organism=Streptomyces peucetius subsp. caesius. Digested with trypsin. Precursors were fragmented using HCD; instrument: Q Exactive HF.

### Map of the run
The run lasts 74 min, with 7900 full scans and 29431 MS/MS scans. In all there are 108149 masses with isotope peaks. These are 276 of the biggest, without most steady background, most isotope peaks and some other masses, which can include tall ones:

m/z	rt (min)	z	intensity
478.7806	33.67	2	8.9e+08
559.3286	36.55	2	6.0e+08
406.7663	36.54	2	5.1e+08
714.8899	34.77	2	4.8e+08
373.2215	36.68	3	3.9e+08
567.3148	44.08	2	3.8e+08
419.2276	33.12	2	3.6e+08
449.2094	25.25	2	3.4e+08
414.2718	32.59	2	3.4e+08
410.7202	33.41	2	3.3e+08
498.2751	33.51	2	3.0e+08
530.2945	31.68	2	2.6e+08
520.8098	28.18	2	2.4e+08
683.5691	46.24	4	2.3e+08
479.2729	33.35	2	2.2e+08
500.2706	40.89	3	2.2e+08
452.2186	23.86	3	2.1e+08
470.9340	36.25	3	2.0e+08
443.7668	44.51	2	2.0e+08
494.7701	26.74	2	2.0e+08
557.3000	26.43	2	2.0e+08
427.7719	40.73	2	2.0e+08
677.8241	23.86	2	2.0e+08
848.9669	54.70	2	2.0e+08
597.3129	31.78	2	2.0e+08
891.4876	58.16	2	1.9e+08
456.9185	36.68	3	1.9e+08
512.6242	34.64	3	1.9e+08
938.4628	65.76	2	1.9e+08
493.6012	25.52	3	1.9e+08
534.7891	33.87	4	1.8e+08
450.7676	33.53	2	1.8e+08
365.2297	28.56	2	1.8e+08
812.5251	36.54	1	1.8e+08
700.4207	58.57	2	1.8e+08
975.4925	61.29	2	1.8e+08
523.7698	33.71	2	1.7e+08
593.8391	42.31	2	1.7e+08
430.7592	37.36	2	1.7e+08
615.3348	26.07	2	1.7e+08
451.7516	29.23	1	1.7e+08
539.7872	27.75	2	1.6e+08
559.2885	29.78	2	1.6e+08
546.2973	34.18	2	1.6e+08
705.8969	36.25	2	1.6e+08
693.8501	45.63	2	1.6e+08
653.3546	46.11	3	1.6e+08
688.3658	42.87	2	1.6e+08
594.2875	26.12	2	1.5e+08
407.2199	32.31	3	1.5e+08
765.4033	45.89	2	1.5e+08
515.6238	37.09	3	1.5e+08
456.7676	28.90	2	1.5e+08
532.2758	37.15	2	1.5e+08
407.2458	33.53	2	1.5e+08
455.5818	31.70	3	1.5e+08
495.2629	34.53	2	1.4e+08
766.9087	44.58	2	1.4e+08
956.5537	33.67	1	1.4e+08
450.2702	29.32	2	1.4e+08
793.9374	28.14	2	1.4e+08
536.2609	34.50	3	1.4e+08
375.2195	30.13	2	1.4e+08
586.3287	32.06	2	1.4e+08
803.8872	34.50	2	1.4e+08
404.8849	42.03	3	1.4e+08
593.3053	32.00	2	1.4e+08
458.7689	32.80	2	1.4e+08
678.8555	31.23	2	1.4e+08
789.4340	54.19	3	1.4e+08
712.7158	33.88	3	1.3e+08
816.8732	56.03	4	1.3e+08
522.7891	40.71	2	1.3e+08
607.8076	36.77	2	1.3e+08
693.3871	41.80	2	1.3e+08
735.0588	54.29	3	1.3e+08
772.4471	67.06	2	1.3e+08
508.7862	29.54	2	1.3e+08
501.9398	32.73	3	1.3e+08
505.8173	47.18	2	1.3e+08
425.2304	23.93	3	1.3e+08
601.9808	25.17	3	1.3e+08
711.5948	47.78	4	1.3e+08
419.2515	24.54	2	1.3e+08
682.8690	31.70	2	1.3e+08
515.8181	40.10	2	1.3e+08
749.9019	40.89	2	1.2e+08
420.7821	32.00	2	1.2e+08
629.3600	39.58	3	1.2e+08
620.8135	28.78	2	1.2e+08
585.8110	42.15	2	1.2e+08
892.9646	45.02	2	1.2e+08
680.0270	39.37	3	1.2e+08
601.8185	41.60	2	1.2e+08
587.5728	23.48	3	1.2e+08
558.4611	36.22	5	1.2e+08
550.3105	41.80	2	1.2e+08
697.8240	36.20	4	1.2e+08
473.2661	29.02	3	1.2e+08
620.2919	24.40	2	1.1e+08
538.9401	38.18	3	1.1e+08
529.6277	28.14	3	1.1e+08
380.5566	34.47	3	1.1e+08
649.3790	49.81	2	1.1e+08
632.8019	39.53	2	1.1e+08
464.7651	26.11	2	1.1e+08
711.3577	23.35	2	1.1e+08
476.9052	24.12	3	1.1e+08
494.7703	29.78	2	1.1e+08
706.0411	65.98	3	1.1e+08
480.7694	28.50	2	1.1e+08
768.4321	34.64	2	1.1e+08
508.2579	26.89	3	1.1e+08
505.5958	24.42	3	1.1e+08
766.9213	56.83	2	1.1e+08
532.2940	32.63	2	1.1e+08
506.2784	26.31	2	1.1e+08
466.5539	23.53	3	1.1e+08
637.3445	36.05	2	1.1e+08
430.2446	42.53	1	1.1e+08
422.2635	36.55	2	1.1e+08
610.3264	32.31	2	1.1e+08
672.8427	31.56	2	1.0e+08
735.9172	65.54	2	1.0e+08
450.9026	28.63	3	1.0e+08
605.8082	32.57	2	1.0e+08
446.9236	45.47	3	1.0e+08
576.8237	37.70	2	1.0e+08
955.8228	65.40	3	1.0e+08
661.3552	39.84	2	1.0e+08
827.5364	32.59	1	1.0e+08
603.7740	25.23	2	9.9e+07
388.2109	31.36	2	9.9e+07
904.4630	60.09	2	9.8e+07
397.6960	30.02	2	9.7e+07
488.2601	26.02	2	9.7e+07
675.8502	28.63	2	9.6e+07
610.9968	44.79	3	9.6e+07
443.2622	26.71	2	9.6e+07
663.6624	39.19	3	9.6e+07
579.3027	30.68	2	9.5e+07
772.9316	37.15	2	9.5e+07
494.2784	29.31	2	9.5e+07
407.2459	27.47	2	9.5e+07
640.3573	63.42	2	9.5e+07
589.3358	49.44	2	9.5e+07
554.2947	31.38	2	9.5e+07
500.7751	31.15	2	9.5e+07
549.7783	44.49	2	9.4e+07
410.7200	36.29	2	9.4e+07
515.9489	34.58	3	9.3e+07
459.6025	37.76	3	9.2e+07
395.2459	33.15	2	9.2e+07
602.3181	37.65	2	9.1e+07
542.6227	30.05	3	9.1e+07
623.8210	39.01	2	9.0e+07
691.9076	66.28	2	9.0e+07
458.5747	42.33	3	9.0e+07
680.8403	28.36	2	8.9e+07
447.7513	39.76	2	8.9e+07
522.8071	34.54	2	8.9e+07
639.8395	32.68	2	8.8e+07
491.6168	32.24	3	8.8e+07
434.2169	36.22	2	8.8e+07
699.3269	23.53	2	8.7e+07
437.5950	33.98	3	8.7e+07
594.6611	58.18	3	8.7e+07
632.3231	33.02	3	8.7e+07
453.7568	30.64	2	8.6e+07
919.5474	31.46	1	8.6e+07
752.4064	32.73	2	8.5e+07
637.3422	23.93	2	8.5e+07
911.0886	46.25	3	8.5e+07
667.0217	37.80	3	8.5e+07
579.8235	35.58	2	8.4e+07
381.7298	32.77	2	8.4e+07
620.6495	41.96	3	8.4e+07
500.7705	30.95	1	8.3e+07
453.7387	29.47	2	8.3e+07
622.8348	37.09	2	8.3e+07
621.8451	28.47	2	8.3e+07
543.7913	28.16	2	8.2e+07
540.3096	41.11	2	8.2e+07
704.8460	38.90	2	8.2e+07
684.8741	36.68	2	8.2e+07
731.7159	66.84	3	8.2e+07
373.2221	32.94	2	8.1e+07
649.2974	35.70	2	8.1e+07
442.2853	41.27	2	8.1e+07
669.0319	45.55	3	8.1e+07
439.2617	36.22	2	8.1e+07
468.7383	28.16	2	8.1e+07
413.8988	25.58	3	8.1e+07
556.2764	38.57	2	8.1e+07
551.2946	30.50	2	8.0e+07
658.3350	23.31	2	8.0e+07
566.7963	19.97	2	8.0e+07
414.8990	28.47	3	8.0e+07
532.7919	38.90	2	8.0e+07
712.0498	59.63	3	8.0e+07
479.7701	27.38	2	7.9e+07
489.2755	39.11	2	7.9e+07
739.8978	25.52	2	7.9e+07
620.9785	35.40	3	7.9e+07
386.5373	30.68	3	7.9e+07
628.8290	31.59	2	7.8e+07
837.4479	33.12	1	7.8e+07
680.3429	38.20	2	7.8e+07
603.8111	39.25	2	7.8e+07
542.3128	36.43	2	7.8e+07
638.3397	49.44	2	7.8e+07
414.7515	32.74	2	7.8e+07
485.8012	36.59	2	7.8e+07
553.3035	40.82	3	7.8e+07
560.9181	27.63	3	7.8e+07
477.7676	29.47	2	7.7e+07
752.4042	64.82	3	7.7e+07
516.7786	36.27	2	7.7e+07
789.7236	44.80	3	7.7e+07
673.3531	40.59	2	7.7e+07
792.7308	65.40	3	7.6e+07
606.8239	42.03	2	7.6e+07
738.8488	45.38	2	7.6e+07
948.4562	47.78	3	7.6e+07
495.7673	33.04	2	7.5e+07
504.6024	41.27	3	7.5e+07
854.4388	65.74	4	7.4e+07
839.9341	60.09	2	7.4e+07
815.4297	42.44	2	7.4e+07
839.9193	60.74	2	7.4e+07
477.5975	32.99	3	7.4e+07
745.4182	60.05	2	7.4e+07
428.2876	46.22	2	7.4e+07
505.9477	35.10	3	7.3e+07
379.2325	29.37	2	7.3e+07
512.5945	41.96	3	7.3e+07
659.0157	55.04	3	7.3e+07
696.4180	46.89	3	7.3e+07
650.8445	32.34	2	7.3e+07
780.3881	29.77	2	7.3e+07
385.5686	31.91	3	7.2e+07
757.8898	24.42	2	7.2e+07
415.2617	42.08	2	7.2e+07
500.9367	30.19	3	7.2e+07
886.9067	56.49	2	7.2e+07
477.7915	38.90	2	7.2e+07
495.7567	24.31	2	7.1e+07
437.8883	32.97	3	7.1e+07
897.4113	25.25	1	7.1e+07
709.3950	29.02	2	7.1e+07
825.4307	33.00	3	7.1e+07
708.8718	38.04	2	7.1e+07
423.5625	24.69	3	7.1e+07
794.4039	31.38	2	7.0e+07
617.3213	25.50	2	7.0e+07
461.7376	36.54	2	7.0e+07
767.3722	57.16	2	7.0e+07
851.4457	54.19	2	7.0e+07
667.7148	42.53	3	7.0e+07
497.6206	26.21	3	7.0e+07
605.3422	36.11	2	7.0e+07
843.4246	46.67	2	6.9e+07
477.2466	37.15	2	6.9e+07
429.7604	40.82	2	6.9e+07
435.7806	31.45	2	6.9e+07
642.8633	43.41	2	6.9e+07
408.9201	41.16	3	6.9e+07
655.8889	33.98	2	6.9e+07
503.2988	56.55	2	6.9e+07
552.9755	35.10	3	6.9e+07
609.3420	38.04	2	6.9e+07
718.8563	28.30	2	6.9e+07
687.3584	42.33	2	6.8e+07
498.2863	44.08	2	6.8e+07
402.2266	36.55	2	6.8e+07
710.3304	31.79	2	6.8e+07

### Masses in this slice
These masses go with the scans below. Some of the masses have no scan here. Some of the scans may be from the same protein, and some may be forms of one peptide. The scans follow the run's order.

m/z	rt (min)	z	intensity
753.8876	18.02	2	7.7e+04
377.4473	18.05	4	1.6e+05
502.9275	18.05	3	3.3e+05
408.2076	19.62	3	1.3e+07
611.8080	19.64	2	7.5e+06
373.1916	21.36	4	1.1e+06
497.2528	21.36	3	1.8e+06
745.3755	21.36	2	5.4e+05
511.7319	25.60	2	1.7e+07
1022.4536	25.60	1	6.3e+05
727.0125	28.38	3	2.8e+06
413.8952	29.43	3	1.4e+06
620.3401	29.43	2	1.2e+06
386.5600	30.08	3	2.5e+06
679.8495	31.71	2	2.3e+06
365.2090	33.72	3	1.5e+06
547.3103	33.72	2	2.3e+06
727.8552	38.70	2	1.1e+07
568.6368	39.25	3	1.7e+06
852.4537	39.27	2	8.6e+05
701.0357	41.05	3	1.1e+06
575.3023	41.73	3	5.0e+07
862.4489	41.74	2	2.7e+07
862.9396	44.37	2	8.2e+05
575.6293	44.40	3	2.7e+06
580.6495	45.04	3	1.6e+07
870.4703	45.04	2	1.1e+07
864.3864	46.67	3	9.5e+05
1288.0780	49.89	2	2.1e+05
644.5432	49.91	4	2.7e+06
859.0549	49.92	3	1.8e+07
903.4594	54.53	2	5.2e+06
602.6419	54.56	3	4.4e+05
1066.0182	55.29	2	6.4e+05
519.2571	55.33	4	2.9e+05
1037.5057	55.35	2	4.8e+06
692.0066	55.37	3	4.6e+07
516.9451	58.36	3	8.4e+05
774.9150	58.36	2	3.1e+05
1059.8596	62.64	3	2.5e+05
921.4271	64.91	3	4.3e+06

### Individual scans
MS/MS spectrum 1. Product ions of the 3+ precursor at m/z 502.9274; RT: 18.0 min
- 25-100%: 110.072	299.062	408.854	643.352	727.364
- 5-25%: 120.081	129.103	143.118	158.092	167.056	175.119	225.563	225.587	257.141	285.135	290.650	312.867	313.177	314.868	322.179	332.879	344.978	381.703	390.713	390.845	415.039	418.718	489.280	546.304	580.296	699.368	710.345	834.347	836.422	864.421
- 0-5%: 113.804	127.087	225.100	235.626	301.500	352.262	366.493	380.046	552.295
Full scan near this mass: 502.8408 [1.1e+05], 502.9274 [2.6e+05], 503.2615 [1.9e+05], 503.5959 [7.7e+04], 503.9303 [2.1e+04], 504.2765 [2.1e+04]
Candidate peptides:
1. QRGTHFHPGTGVGR, 0.90
Annotation: imm H 110.07; imm F 120.08; y1-NH3 158.09; y1 175.12; internal-HF-CO 257.14; internal-HF 285.14; b5 2+ 290.65; y7-H2O 2+ 313.18; y7 2+ 322.18; y8-H2O 2+ 381.70; y8 2+ 390.71; y5 489.28; y6 546.30; b5 580.30; y7 643.35; a6 699.37; b6-NH3 710.35; b6 727.36; b7 864.42

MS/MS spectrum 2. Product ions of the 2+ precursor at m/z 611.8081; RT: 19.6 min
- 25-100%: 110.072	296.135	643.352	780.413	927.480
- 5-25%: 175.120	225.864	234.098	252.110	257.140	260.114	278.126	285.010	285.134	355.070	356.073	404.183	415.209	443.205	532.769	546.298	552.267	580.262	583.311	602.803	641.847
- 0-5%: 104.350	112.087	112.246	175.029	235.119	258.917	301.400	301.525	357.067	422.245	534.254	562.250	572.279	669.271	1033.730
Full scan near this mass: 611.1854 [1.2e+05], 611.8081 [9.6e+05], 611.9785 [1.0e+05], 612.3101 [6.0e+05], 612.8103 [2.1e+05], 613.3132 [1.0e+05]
Compared with scan 1, the neutral mass is about 284.16 Da lighter. The peaks in common include that scan's y1, y6 and y7. Shifted by that mass: that scan's b5 to 296.14 (b3 here), b6 to 443.21 (b4 here), b7 to 580.26 (b5 here).
Candidate peptides:
1. GTHFHPGTGVGR, 0.99
Annotation: imm H 110.07; imm R-NH3 112.09; y1 175.12; internal-HP 235.12; internal-HF-CO 257.14; b3-H2O 278.13; internal-HF 285.13; b3 296.14; a4 415.21; b4 443.21; y10 2+ 532.77; y6 546.30; a5 552.27; b5-H2O 562.25; b5 580.26; prec-H2O 2+ 602.80; y7 643.35; y8 780.41; y9 927.48

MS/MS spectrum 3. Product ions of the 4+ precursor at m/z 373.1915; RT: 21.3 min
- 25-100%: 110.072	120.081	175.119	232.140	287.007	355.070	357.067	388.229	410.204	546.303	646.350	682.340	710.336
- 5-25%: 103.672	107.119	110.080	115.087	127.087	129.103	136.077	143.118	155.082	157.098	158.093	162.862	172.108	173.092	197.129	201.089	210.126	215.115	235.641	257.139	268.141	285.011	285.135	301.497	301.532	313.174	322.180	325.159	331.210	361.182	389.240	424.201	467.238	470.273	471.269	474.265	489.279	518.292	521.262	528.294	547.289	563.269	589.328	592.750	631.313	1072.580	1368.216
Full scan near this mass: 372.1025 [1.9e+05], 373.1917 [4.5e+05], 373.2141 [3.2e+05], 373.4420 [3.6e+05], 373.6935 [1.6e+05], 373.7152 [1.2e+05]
Compared with scan 1, the neutral mass is about 17.02 Da lighter. Shared peaks include that scan's y1, y5, y6 and y7 2+. Moved by the same mass: scan 1's b5 to 563.27, b6 to 710.34.
Candidate peptides:
1. [-17.0265]-QRGTHFHPGTGVGR, 0.99
Annotation: imm H 110.07; imm F 120.08; internal-PG-CO 127.09; internal-GV-CO 129.10; internal-PG 155.08; internal-GV 157.10; y1-NH3 158.09; y1 175.12; y2-NH3 215.12; y2 232.14; internal-HF-CO 257.14; b2 268.14; internal-HF 285.14; y7-H2O 2+ 313.17; y7 2+ 322.18; b3 325.16; y3 331.21; y4 388.23; b7 2+ 424.20; y5-H2O 471.27; y5 489.28; y6-H2O 528.29; y6 546.30; b5 563.27; a6 682.34; b6 710.34

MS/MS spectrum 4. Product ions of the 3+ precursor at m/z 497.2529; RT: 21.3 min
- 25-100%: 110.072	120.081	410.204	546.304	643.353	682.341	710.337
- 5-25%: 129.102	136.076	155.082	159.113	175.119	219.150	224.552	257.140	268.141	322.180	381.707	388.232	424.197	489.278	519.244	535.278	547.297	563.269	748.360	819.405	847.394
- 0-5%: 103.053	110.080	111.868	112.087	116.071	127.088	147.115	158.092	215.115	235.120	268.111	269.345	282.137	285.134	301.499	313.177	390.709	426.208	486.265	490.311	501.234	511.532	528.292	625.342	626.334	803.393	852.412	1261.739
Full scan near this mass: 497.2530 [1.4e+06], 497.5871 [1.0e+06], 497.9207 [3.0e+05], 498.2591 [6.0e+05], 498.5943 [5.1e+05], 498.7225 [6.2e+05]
Same neutral mass as scan 3, at another charge and at about the same time. The peaks in common include scan 3's b5, b6, b7 2+, y1, y4, y5, y6 and y7 2+.
Candidate peptides:
1. [-17.0265]-QRGTHFHPGTGVGR, 0.99
Annotation: imm H 110.07; imm R-NH3 112.09; imm F 120.08; internal-PG-CO 127.09; internal-PG 155.08; y1-NH3 158.09; y1 175.12; y2-NH3 215.12; internal-HP 235.12; internal-HF-CO 257.14; b2 268.14; b5 2+ 282.14; internal-HF 285.13; y7-H2O 2+ 313.18; y7 2+ 322.18; y8-H2O 2+ 381.71; y4 388.23; y8 2+ 390.71; b7 2+ 424.20; b4 426.21; y5 489.28; b9 2+ 501.23; internal-HFHP 519.24; y6-H2O 528.29; a5 535.28; y6 546.30; b5 563.27; y7-H2O 625.34; y7-NH3 626.33; y7 643.35; a6 682.34; b6 710.34; a7 819.41; b7 847.39

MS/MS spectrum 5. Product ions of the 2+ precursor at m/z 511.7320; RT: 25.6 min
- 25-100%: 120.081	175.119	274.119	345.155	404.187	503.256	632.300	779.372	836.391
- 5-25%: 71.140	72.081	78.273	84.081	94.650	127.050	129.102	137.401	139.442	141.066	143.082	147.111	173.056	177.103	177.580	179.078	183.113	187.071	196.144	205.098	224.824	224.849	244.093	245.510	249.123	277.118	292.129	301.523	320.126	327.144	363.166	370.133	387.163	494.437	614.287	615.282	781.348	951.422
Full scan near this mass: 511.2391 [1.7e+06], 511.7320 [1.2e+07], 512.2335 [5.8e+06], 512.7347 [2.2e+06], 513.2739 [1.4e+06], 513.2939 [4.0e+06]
Candidate peptides:
1. AN[+0.9840]GFEVNDR, 0.99
Annotation: imm V 72.08; imm F 120.08; internal-N[+0.9840]G 173.06; y1 175.12; internal-GF-CO 177.10; b2 187.07; internal-GF 205.10; b3 244.09; internal-FE-CO 249.12; internal-FE 277.12; internal-N[+0.9840]GF 320.13; y3-NH3 387.16; y3 404.19; y4 503.26; y5-H2O 614.29; y5 632.30; y6 779.37; y7 836.39; y8 951.42

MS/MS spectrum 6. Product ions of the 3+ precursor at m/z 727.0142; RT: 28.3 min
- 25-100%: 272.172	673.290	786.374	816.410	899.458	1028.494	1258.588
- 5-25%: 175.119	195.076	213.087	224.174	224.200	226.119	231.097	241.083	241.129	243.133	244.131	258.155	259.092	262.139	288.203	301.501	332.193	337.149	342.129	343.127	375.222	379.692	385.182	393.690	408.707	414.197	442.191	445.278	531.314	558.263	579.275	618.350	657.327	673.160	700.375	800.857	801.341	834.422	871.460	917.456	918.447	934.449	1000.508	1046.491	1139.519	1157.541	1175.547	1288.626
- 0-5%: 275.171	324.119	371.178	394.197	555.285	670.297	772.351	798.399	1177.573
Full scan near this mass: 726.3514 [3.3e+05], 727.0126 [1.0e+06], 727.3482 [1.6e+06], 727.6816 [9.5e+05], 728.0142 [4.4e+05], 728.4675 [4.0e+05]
Candidate peptides: not identified

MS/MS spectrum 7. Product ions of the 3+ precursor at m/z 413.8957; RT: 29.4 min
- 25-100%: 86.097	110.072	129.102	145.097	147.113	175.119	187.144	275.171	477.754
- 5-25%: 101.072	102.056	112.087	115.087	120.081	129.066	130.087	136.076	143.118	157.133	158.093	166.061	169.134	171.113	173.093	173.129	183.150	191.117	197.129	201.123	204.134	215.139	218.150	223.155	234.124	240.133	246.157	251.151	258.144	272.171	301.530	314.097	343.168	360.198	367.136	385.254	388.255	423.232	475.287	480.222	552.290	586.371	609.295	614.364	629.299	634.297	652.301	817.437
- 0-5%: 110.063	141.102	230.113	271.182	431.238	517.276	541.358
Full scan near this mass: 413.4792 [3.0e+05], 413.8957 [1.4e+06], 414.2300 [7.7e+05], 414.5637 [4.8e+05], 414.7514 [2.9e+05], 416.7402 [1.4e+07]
Candidate peptides:
1. TALHGGDISIGAK, 0.99
Annotation: imm L/I 86.10; internal-GA-CO 101.07; imm H 110.07; internal-GA 129.07; y1-H2O 129.10; y1-NH3 130.09; internal-IG-CO 143.12; a2 145.10; y1 147.11; internal-IG 171.11; b2 173.09; y2-NH3 201.12; y2 218.15; internal-LH-CO 223.16; internal-LH 251.15; y3-NH3 258.14; y3 275.17; internal-HGGD 367.14; y4 388.26; b4 423.23; y5 475.29; y10 2+ 477.75; b7-H2O 634.30; b7 652.30; y9 817.44

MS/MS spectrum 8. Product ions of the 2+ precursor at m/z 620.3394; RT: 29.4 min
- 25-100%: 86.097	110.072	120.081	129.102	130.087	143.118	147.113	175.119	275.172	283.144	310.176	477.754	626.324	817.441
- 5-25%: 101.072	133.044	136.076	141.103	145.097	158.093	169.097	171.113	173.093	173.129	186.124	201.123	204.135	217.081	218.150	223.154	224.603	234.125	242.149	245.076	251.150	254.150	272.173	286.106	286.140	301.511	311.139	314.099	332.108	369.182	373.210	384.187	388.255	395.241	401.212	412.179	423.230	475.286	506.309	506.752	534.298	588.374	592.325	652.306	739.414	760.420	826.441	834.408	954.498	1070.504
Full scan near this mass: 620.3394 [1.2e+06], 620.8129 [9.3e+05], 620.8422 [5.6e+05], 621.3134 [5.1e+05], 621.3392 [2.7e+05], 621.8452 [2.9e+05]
Same neutral mass as scan 7, at another charge and at about the same time. The peaks in common include scan 7's b7, y1, y2, y3, y4, y5, y9 and y10 2+.
Candidate peptides:
1. TALHGGDISIGAK, 0.99
Annotation: imm L/I 86.10; imm H 110.07; y1-H2O 129.10; y1-NH3 130.09; a2 145.10; y1 147.11; b2 173.09; y2-NH3 201.12; y2 218.15; internal-LH-CO 223.15; internal-IGA 242.15; internal-LH 251.15; y3 275.17; y4 388.26; a4 395.24; b4 423.23; y5 475.29; y10 2+ 477.75; y11 2+ 534.30; y6 588.37; b7 652.31; y8 760.42; y9 817.44; b9-H2O 834.41; y10 954.50
Apparently also in the isolation window: AVDESIPQPER [z=2] - b2 171.11; y1 175.12; b3 286.14; y3 401.21; y5 626.32; y6 739.41; y7 826.44

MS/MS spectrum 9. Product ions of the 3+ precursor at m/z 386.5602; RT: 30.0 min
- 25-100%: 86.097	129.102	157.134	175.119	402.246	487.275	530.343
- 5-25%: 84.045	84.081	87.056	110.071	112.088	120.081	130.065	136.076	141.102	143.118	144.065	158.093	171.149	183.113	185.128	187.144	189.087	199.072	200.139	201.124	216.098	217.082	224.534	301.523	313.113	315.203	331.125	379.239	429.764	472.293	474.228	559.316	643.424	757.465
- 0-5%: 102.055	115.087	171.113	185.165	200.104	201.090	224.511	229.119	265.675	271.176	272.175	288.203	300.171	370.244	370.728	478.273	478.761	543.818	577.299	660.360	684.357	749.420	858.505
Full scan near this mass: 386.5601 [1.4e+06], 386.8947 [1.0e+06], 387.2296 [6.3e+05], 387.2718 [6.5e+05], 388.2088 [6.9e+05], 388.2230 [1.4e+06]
Candidate peptides:
1. ALDTNLKGGLR, 0.99
Annotation: imm K-NH3 84.08; imm L/I 86.10; imm N 87.06; imm R-NH3 112.09; internal-GL-CO 143.12; a2 157.13; y1-NH3 158.09; internal-GL 171.11; y1 175.12; b2 185.13; internal-DT-CO 189.09; internal-DT-H2O 199.07; internal-LD-CO 201.12; internal-TN 216.10; internal-DT 217.08; internal-LD 229.12; y5 2+ 265.68; y2-NH3 271.18; y2 288.20; internal-DTN-H2O 313.11; internal-DTN 331.13; y7-NH3 2+ 370.73; y7 2+ 379.24; y4 402.25; y8 2+ 429.76; y9-H2O 2+ 478.27; y9-NH3 2+ 478.76; y9 2+ 487.28; y5 530.34; y10 2+ 543.82; y6 643.42; y7 757.47; y8 858.51

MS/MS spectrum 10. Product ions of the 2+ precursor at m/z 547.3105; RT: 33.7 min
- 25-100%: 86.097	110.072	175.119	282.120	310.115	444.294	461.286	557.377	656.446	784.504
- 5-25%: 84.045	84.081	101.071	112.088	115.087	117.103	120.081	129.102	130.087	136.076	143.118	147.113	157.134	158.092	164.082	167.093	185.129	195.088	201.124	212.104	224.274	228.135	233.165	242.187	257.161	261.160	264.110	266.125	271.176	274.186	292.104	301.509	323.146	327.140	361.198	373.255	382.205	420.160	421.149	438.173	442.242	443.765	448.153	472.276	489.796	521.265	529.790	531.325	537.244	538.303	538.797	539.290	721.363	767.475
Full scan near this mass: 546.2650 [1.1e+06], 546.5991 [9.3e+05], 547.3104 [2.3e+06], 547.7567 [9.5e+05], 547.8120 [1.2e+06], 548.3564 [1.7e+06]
Candidate peptides:
1. NGHEVLAVVR, 0.99
Annotation: imm E-H2O 84.05; imm L/I 86.10; imm H 110.07; imm R-NH3 112.09; internal-LA-CO 157.13; y1-NH3 158.09; internal-GH-CO 167.09; y1 175.12; internal-LA 185.13; internal-GH 195.09; y2-NH3 257.16; y2 274.19; b3-NH3 292.10; y3 373.26; b4-H2O 420.16; b4-NH3 421.15; b4 438.17; y4 444.29; b5 537.24; prec-H2O 2+ 538.30; prec-NH3 2+ 538.80; y5 557.38; y6 656.45; b7 721.36; y7-H2O 767.48

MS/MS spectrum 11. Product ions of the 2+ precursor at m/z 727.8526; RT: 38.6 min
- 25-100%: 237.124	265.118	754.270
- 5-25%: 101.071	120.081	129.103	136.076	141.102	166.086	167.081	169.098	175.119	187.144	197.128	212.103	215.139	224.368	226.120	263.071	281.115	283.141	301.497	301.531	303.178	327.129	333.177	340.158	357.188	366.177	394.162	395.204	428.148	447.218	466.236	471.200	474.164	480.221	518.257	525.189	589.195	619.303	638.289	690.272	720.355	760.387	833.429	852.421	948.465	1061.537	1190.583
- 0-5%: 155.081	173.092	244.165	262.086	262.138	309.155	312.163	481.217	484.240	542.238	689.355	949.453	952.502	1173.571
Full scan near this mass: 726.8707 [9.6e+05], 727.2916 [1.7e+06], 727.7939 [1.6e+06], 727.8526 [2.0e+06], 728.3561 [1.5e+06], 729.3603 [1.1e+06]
Candidate peptides:
1. TYEIDLTTANADK, 0.99
Annotation: y1-H2O 129.10; imm Y 136.08; internal-TA-H2O 155.08; internal-TA 173.09; internal-LT-CO 187.14; internal-LT-H2O 197.13; internal-LT 215.14; a2 237.12; y2 262.14; b2 265.12; y3 333.18; b3 394.16; y4 447.22; y5 518.26; y6 619.30; y7 720.36; y8 833.43; y9 948.47; y10 1061.54; y11-NH3 1173.57; y11 1190.58

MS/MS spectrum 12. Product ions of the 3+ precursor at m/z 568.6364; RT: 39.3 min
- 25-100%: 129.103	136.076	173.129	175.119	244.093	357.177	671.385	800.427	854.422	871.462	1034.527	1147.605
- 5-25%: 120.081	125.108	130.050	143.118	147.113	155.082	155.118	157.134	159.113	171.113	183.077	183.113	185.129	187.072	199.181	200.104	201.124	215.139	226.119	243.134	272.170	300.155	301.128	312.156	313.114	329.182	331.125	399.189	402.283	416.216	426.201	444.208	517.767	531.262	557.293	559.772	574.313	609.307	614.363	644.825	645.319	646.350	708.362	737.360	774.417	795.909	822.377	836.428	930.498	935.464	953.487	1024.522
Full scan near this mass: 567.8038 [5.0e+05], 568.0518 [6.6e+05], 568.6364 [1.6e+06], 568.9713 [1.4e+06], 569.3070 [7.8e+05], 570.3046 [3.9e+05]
Candidate peptides:
1. LSGGELIYAEGPDKVR, 0.99
Annotation: imm Y 136.08; internal-GP 155.08; a2 173.13; y1 175.12; b2-H2O 183.11; internal-GE 187.07; b2 201.12; internal-EL-CO 215.14; internal-EL 243.13; internal-GGE 244.09; internal-GEL 300.16; internal-SGGE 331.13; internal-GGEL 357.18; y3 402.28; a5 416.22; b5-H2O 426.20; b5 444.21; y9 2+ 517.77; b6 557.29; y10 2+ 574.31; y5 614.36; y6 671.39; y15 2+ 795.91; y7 800.43; y8 871.46; y9 1034.53; y10 1147.61

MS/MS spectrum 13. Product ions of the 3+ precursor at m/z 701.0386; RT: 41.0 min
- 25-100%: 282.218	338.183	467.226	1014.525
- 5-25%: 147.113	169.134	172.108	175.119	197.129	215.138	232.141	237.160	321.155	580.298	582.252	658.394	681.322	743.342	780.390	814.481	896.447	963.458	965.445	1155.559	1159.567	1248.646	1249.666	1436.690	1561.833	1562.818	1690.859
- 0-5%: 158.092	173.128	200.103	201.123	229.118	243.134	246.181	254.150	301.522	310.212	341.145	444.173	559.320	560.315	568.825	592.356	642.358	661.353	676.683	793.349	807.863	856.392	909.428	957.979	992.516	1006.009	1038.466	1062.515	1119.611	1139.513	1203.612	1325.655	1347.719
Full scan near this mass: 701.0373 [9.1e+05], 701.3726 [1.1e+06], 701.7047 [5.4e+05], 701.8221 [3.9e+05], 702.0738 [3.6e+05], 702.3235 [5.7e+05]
Candidate peptides:
1. FEGPPTHGAAPPQGVVLVDGR, 0.90
Annotation: y1-NH3 158.09; y1 175.12; y2 232.14; y5 559.32; y11-NH3 2+ 560.32; y11 2+ 568.83; y6 658.39; y8 814.48; b10 965.45; y11-NH3 1119.61

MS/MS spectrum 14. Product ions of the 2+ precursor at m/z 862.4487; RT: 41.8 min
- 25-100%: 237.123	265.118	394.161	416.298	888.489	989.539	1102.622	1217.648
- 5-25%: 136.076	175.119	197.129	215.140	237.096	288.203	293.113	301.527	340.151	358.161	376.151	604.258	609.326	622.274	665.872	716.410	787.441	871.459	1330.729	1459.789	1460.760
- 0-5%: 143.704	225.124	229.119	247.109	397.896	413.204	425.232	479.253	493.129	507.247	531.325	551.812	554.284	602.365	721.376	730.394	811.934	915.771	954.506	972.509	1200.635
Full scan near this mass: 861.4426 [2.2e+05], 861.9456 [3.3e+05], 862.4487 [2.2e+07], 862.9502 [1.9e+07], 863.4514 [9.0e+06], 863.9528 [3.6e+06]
Compared with scan 11, the neutral mass is about 269.19 Da heavier. The peaks in common include that scan's b2 and b3. Shifted by that mass: scan 11's y2 to 531.33 (y4 here), y3 to 602.37 (y5 here), y4 to 716.41 (y6 here), y5 to 787.44 (y7 here), y6 to 888.49 (y8 here).
Candidate peptides:
1. TYEIDLTTANADKLR, 0.99
Annotation: imm Y 136.08; y1 175.12; internal-LT-H2O 197.13; internal-LT 215.14; internal-ID 229.12; a2 237.12; b2-H2O 247.11; b2 265.12; y2 288.20; internal-YE 293.11; internal-EID-H2O 340.15; internal-EID 358.16; b3-H2O 376.15; b3 394.16; y3 416.30; a4 479.25; b4 507.25; y4 531.33; y10 2+ 551.81; y5 602.37; b5-H2O 604.26; y11 2+ 609.33; b5 622.27; y12 2+ 665.87; y6 716.41; y13-H2O 2+ 721.38; y13 2+ 730.39; y7 787.44; y14 2+ 811.93; y8-NH3 871.46; y8 888.49; y9-NH3 972.51; y9 989.54; y10 1102.62; y11-NH3 1200.64; y11 1217.65; y12 1330.73; y13 1459.79

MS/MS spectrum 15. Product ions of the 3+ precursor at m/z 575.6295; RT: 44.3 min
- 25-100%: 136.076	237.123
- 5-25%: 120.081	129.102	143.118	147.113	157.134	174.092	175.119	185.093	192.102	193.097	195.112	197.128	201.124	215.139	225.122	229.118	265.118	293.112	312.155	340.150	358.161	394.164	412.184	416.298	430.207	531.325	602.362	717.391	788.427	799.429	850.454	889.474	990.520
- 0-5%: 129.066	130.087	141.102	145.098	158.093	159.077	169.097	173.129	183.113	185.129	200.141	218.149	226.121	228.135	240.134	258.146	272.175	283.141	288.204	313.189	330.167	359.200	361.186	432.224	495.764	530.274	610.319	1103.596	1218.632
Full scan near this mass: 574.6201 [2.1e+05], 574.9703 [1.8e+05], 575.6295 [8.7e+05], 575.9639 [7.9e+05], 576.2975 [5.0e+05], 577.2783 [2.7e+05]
Against scan 14, the neutral mass is about 0.98 Da heavier. The peaks in common include that scan's b2, b3, y1, y2, y3, y4 and y5. Moved by the same mass: that scan's y6 to 717.39, y7 to 788.43, y8 to 889.47, y9 to 990.52, y10 to 1103.60.
Candidate peptides:
1. TYEIDLTTAN[+0.9840]ADKLR, 0.99
Annotation: imm Y 136.08; y1-NH3 158.09; y1 175.12; internal-LT-H2O 197.13; y3-NH3 2+ 200.14; internal-ID-CO 201.12; internal-LT 215.14; internal-ID 229.12; a2 237.12; b2 265.12; y2 288.20; internal-YE 293.11; internal-DLT-H2O 312.16; internal-DLT 330.17; internal-EID-H2O 340.15; internal-EID 358.16; y6 2+ 359.20; b3 394.16; y3 416.30; y9 2+ 495.76; y4 531.33; y5 602.36; y6 717.39; y7 788.43; y8 889.47; y9 990.52; y10 1103.60; y11 1218.63

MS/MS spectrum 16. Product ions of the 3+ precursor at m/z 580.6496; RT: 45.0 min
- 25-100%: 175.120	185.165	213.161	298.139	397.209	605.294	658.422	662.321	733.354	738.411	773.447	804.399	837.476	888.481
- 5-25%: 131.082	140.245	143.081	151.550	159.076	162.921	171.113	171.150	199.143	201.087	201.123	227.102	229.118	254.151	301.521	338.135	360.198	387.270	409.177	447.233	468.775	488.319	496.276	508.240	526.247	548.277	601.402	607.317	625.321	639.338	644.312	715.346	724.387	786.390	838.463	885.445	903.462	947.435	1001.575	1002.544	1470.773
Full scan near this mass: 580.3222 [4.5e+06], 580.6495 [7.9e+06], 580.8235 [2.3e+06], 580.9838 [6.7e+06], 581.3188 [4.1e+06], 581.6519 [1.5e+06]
Candidate peptides:
1. LVEPEAVVVAAGGTSGAGR, 0.99
Annotation: internal-GT-CO 131.08; internal-AA 143.08; internal-GT 159.08; internal-AV 171.11; internal-VV-CO 171.15; y1 175.12; a2 185.17; internal-VV 199.14; internal-EA 201.09; internal-VE-CO 201.12; b2 213.16; internal-EP 227.10; internal-VE 229.12; internal-PEA 298.14; y4 360.20; internal-PEAV 397.21; y5 447.23; internal-PEAVV 496.28; y6 548.28; y7 605.29; b6 639.34; y8-H2O 644.31; y8 662.32; y9-H2O 715.35; y9 733.35; b7 738.41; y10-H2O 786.39; y10 804.40; b8 837.48; y11-H2O 885.45; y11 903.46; y12 1002.54

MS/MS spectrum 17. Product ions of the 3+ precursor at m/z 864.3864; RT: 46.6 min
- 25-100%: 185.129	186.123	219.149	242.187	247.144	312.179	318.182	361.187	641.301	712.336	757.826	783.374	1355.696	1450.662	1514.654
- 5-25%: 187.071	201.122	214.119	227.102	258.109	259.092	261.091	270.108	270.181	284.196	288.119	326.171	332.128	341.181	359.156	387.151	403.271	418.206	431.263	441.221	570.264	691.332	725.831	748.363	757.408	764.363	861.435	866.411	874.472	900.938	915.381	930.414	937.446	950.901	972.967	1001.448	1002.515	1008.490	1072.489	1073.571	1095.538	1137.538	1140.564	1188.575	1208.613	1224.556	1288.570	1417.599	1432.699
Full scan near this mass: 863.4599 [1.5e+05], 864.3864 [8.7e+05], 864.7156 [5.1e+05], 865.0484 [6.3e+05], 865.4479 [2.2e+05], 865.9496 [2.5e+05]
Candidate peptides:
1. FVALMEAGEEPESEAAM[+15.9949]AAAEEHR, 0.99
Annotation: internal-AL 185.13; internal-GE 187.07; internal-AAA 214.12; a2 219.15; internal-EP 227.10; b2 247.14; internal-EAG 258.11; internal-EE 259.09; internal-ME 261.09; internal-SEA-H2O 270.11; internal-VAL 284.20; internal-SEA 288.12; y2 312.18; b3 318.18; internal-MEA 332.13; internal-SEAA 359.16; internal-EAGE 387.15; a4 403.27; b4 431.26; y3 441.22; y4 570.26; y5 641.30; y6 712.34; y14-CH4SO 2+ 725.83; y14 2+ 757.83; y7 783.37; y8-CH4SO 866.41; y17 2+ 915.38; y8 930.41; y9-CH4SO 937.45; y18 2+ 950.90; y9 1001.45; y10-CH4SO 1008.49; y10 1072.49; y12-CH4SO 1224.56; y12 1288.57; y13 1417.60; y14-CH4SO 1450.66; y14 1514.65

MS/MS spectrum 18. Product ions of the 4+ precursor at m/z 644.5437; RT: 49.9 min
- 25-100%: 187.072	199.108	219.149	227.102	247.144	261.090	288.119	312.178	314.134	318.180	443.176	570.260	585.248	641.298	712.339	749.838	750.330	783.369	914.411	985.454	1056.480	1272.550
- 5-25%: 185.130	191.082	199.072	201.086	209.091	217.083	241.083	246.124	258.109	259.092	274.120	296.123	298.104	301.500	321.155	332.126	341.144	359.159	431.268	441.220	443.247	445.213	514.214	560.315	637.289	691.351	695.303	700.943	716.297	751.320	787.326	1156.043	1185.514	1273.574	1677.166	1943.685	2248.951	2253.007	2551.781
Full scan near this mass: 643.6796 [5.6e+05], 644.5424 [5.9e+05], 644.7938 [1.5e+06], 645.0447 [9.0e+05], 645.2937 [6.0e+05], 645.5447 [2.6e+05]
Relative to scan 17, this peptide measures about 15.99 Da lighter. Recurring here: scan 17's b3, b4, y2, y3, y4, y5, y6 and y7. Shifted by that mass, divided by the ion's charge: that scan's y8 to 914.41, y9 to 985.45, y10 to 1056.48, y12 to 1272.55, y14 2+ to 749.84.
Candidate peptides:
1. FVALMEAGEEPESEAAMAAAEEHR, 0.99
Annotation: internal-AL 185.13; internal-GE 187.07; internal-ES-H2O 199.07; internal-EP-CO 199.11; internal-EA 201.09; internal-EP-H2O 209.09; internal-ES 217.08; a2 219.15; internal-EP 227.10; internal-EE-H2O 241.08; b2 247.14; internal-EAG 258.11; internal-EE 259.09; internal-ME 261.09; internal-AAM 274.12; internal-SEA 288.12; internal-PES-H2O 296.12; y2 312.18; internal-PES 314.13; b3 318.18; y5 2+ 321.16; internal-MEA 332.13; b4 431.27; y3 441.22; internal-EPES 443.18; internal-ALME 445.21; internal-PESEA 514.21; y4 570.26; internal-PESEAA 585.25; y5 641.30; b6 691.35; y6-NH3 695.30; y6 712.34; y14 2+ 749.84; y7 783.37; y8 914.41; y9 985.45; y10 1056.48; y11 1185.51; y12 1272.55

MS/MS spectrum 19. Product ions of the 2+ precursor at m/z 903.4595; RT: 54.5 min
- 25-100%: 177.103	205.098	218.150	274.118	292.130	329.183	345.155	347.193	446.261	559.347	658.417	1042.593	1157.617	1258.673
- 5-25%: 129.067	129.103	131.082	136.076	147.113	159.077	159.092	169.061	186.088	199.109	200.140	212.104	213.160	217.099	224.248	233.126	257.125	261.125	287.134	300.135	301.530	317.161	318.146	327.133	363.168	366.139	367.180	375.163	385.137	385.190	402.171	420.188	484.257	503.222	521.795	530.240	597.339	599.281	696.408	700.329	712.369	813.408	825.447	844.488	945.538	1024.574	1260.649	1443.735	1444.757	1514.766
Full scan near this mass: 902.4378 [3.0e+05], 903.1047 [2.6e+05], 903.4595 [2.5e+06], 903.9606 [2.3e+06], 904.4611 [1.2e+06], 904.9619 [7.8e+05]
Candidate peptides:
1. GFSAGQTDPTWVLVEAK, 0.99
Annotation: internal-AG 129.07; y1-H2O 129.10; internal-SA-CO 131.08; y1 147.11; internal-SA 159.08; imm W 159.09; a2 177.10; internal-GQ 186.09; internal-PT 199.11; y2-H2O 200.14; b2 205.10; internal-VL 213.16; y2 218.15; internal-AGQ 257.13; b3-H2O 274.12; internal-GQT 287.13; b3 292.13; y3-H2O 329.18; b4-H2O 345.16; y3 347.19; b4 363.17; internal-PTW-H2O 367.18; internal-PTW 385.19; b5-H2O 402.17; b5 420.19; y4 446.26; internal-PTWV 484.26; y9 2+ 521.80; b6-H2O 530.24; y5 559.35; internal-PTWVL 597.34; y6 658.42; internal-PTWVLV 696.41; y7 844.49; y8 945.54; y9-H2O 1024.57; y9 1042.59; y10 1157.62; y11 1258.67; y13 1443.74; y14 1514.77

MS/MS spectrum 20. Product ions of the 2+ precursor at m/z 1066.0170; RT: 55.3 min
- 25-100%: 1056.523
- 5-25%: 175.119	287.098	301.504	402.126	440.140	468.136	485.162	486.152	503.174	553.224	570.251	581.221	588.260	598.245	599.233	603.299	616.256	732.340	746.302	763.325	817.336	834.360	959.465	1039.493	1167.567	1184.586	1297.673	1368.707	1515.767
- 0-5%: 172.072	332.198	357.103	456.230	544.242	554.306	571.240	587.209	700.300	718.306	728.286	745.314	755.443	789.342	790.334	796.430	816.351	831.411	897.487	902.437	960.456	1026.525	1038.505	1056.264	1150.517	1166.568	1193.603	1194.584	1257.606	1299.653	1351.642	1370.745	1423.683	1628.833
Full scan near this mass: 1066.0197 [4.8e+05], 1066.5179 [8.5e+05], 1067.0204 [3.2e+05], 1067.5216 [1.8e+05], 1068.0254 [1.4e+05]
Candidate peptides:
1. [+57.0215]-GGDDTLFALQPGAVEFGSHR, 0.60
2. something unlisted, 0.40
Annotation: b2 172.07; y1 175.12; b3 287.10; internal-LFA 332.20; b4 402.13; y4 456.23; b5-H2O 485.16; b5 503.17; a6 588.26; b6-H2O 598.25; y5 603.30; b6 616.26; y6 732.34; b7-H2O 745.31; b7 763.33; b8-H2O 816.35; y7 831.41; b8 834.36; y8 902.44; y9 959.47; y10-H2O 1038.51; y10-NH3 1039.49; y10 1056.52; y11-H2O 1166.57; y11-NH3 1167.57; y11 1184.59; y12 1297.67; y13 1368.71; y14 1515.77; y15 1628.83

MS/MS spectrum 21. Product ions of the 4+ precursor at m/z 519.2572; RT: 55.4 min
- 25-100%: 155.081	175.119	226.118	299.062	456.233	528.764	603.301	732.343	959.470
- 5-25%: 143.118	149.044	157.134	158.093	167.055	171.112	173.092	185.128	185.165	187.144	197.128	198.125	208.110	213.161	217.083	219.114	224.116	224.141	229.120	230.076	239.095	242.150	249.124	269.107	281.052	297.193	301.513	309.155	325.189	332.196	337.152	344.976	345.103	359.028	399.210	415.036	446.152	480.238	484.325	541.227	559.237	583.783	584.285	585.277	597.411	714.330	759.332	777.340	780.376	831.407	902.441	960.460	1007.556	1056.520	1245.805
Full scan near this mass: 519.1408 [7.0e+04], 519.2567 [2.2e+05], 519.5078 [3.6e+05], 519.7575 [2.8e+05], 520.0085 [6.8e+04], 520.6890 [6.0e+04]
Candidate peptides:
1. GGDDTLFALQPGAVEFGSHR, 0.99
Annotation: internal-AV-CO 143.12; internal-PG 155.08; internal-AL-CO 157.13; y1-NH3 158.09; internal-AV 171.11; y1 175.12; internal-AL 185.13; internal-QP-CO 198.13; internal-DT 217.08; internal-FA 219.11; internal-QP 226.12; internal-VE 229.12; b3 230.08; internal-LQ 242.15; internal-PGAV 325.19; internal-LFA 332.20; b4 345.10; y3 399.21; b5 446.15; y4 456.23; y9 2+ 480.24; y10 2+ 528.76; b6-H2O 541.23; b6 559.24; y11-H2O 2+ 583.78; y11-NH3 2+ 584.29; y5 603.30; y6-H2O 714.33; y6 732.34; b8-H2O 759.33; b8 777.34; y7 831.41; y8 902.44; y9 959.47; y10 1056.52

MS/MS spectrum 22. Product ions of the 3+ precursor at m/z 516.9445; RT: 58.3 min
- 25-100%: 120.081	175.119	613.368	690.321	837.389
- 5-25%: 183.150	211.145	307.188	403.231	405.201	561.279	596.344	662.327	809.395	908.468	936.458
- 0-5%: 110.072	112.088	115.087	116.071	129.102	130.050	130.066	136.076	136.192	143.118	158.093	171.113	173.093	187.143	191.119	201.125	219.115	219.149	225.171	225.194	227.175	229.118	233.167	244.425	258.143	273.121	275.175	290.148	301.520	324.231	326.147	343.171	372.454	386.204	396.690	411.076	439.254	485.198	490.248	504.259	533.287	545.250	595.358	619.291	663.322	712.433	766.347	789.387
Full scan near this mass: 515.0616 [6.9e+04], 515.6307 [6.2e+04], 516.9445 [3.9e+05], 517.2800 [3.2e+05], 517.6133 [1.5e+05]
Candidate peptides:
1. ADRFAEFVPLLDR, 0.99
Annotation: imm R-NH3 112.09; imm F 120.08; y1-NH3 158.09; y1 175.12; internal-PL-CO 183.15; internal-FA-CO 191.12; internal-LD-CO 201.13; internal-PL 211.15; internal-FA 219.12; internal-LL 227.18; internal-LD 229.12; y2-NH3 273.12; y2 290.15; y5 2+ 307.19; internal-PLL 324.23; b3-NH3 326.15; b3 343.17; y3-NH3 386.20; y3 403.23; internal-PLLD 439.25; internal-RFAE 504.26; a5 533.29; b5 561.28; y5-H2O 595.36; y5-NH3 596.34; y5 613.37; a6 662.33; b6 690.32; y6 712.43; a7 809.40; b7 837.39; a8 908.47; b8 936.46

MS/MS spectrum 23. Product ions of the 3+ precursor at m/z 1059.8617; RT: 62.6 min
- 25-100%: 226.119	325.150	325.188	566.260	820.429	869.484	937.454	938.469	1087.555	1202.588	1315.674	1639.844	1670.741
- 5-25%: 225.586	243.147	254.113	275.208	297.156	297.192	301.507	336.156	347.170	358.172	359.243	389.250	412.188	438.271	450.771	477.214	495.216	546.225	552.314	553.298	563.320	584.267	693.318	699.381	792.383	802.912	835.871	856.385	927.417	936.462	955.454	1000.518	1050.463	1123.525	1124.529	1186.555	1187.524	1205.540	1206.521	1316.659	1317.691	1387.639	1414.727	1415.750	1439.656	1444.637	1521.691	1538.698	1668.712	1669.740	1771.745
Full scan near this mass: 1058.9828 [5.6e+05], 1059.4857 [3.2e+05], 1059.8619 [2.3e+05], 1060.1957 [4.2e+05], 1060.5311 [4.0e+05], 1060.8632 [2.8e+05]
Candidate peptides:
1. [-17.0265]-QAAASTAYNDKTYAVPQVIDSMGIFYNKK, 0.99
Annotation: a3 226.12; internal-NK 243.15; b3 254.11; y2 275.21; a4 297.16; b4 325.15; internal-VPQ 325.19; internal-TAY 336.16; internal-NDK 358.17; y3 389.25; b5 412.19; internal-PQVI 438.27; b6-H2O 495.22; y4 552.31; internal-PQVID 553.30; b7-H2O 566.26; b7 584.27; y5 699.38; y14 2+ 820.43; y7 869.48; y8 1000.52; y9 1087.56; b12-H2O 1187.52; y10 1202.59; b12 1205.54; y11 1315.67; y12 1414.73; b14 1439.66; b15-NH3 1521.69; b15 1538.70; y14 1639.84

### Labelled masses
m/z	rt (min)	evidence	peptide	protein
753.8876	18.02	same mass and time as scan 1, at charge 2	QRGTHFHPGTGVGR	rpmA
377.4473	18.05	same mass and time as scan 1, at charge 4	QRGTHFHPGTGVGR	rpmA
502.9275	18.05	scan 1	QRGTHFHPGTGVGR	rpmA
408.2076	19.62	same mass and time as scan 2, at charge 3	GTHFHPGTGVGR	rpmA
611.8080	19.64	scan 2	GTHFHPGTGVGR	rpmA
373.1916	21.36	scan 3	[-17.0265]-QRGTHFHPGTGVGR	rpmA
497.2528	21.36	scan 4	[-17.0265]-QRGTHFHPGTGVGR	rpmA
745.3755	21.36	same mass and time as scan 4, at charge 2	[-17.0265]-QRGTHFHPGTGVGR	rpmA
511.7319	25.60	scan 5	AN[+0.9840]GFEVNDR	Lsr2 family protein (A0ABY6IBP0)
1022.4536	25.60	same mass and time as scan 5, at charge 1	AN[+0.9840]GFEVNDR	Lsr2 family protein (A0ABY6IBP0)
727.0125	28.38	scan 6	unlabelled	-
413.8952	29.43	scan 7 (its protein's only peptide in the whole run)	TALHGGDISIGAK	Site-2 protease family protein (A0ABY6I477) (rests on one peptide)
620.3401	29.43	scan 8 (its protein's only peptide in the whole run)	TALHGGDISIGAK	Site-2 protease family protein (A0ABY6I477) (rests on one peptide)
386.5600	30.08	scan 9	ALDTNLKGGLR	-
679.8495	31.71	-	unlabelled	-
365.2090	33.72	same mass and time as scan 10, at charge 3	NGHEVLAVVR	-
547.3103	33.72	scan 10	NGHEVLAVVR	-
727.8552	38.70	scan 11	TYEIDLTTANADK	Lsr2 family protein (A0ABY6IBP0)
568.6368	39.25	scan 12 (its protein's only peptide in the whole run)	LSGGELIYAEGPDKVR	eccB (rests on one peptide)
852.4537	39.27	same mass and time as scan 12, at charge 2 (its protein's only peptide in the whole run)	LSGGELIYAEGPDKVR	eccB (rests on one peptide)
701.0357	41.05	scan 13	FEGPPTHGAAPPQGVVLVDGR	-
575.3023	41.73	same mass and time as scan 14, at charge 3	TYEIDLTTANADKLR	Lsr2 family protein (A0ABY6IBP0)
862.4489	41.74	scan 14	TYEIDLTTANADKLR	Lsr2 family protein (A0ABY6IBP0)
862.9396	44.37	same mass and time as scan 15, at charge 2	TYEIDLTTAN[+0.9840]ADKLR	Lsr2 family protein (A0ABY6IBP0)
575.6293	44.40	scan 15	TYEIDLTTAN[+0.9840]ADKLR	Lsr2 family protein (A0ABY6IBP0)
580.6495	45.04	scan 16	LVEPEAVVVAAGGTSGAGR	-
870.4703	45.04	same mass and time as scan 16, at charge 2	LVEPEAVVVAAGGTSGAGR	-
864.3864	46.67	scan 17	FVALMEAGEEPESEAAM[+15.9949]AAAEEHR	-
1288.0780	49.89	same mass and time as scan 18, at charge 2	FVALMEAGEEPESEAAMAAAEEHR	-
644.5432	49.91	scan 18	FVALMEAGEEPESEAAMAAAEEHR	-
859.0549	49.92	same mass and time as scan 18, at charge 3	FVALMEAGEEPESEAAMAAAEEHR	-
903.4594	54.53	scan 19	GFSAGQTDPTWVLVEAK	-
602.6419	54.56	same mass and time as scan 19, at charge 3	GFSAGQTDPTWVLVEAK	-
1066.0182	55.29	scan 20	[+57.0215]-GGDDTLFALQPGAVEFGSHR (uncertain)	rpmA, if the peptide is right
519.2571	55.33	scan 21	GGDDTLFALQPGAVEFGSHR	rpmA
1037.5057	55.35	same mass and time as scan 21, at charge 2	GGDDTLFALQPGAVEFGSHR	rpmA
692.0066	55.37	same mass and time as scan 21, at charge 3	GGDDTLFALQPGAVEFGSHR	rpmA
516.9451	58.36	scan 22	ADRFAEFVPLLDR	-
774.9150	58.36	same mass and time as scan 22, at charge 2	ADRFAEFVPLLDR	-
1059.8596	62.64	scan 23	[-17.0265]-QAAASTAYNDKTYAVPQVIDSMGIFYNKK	-
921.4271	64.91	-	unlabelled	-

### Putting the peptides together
- Scans 1, 2, 3, 4 and 21: 3 peptides of Large ribosomal subunit protein bL27 (rpmA, A0ABY6I7Z9). These scans cover residues 40-73 of its 84 residues. Scan 20 may belong here too.
- Scans 5, 11, 14 and 15: 3 peptides of Lsr2 family protein (OGH68_20570, A0ABY6IBP0). These scans cover residues 30-44 and 87-95 of its 111 residues.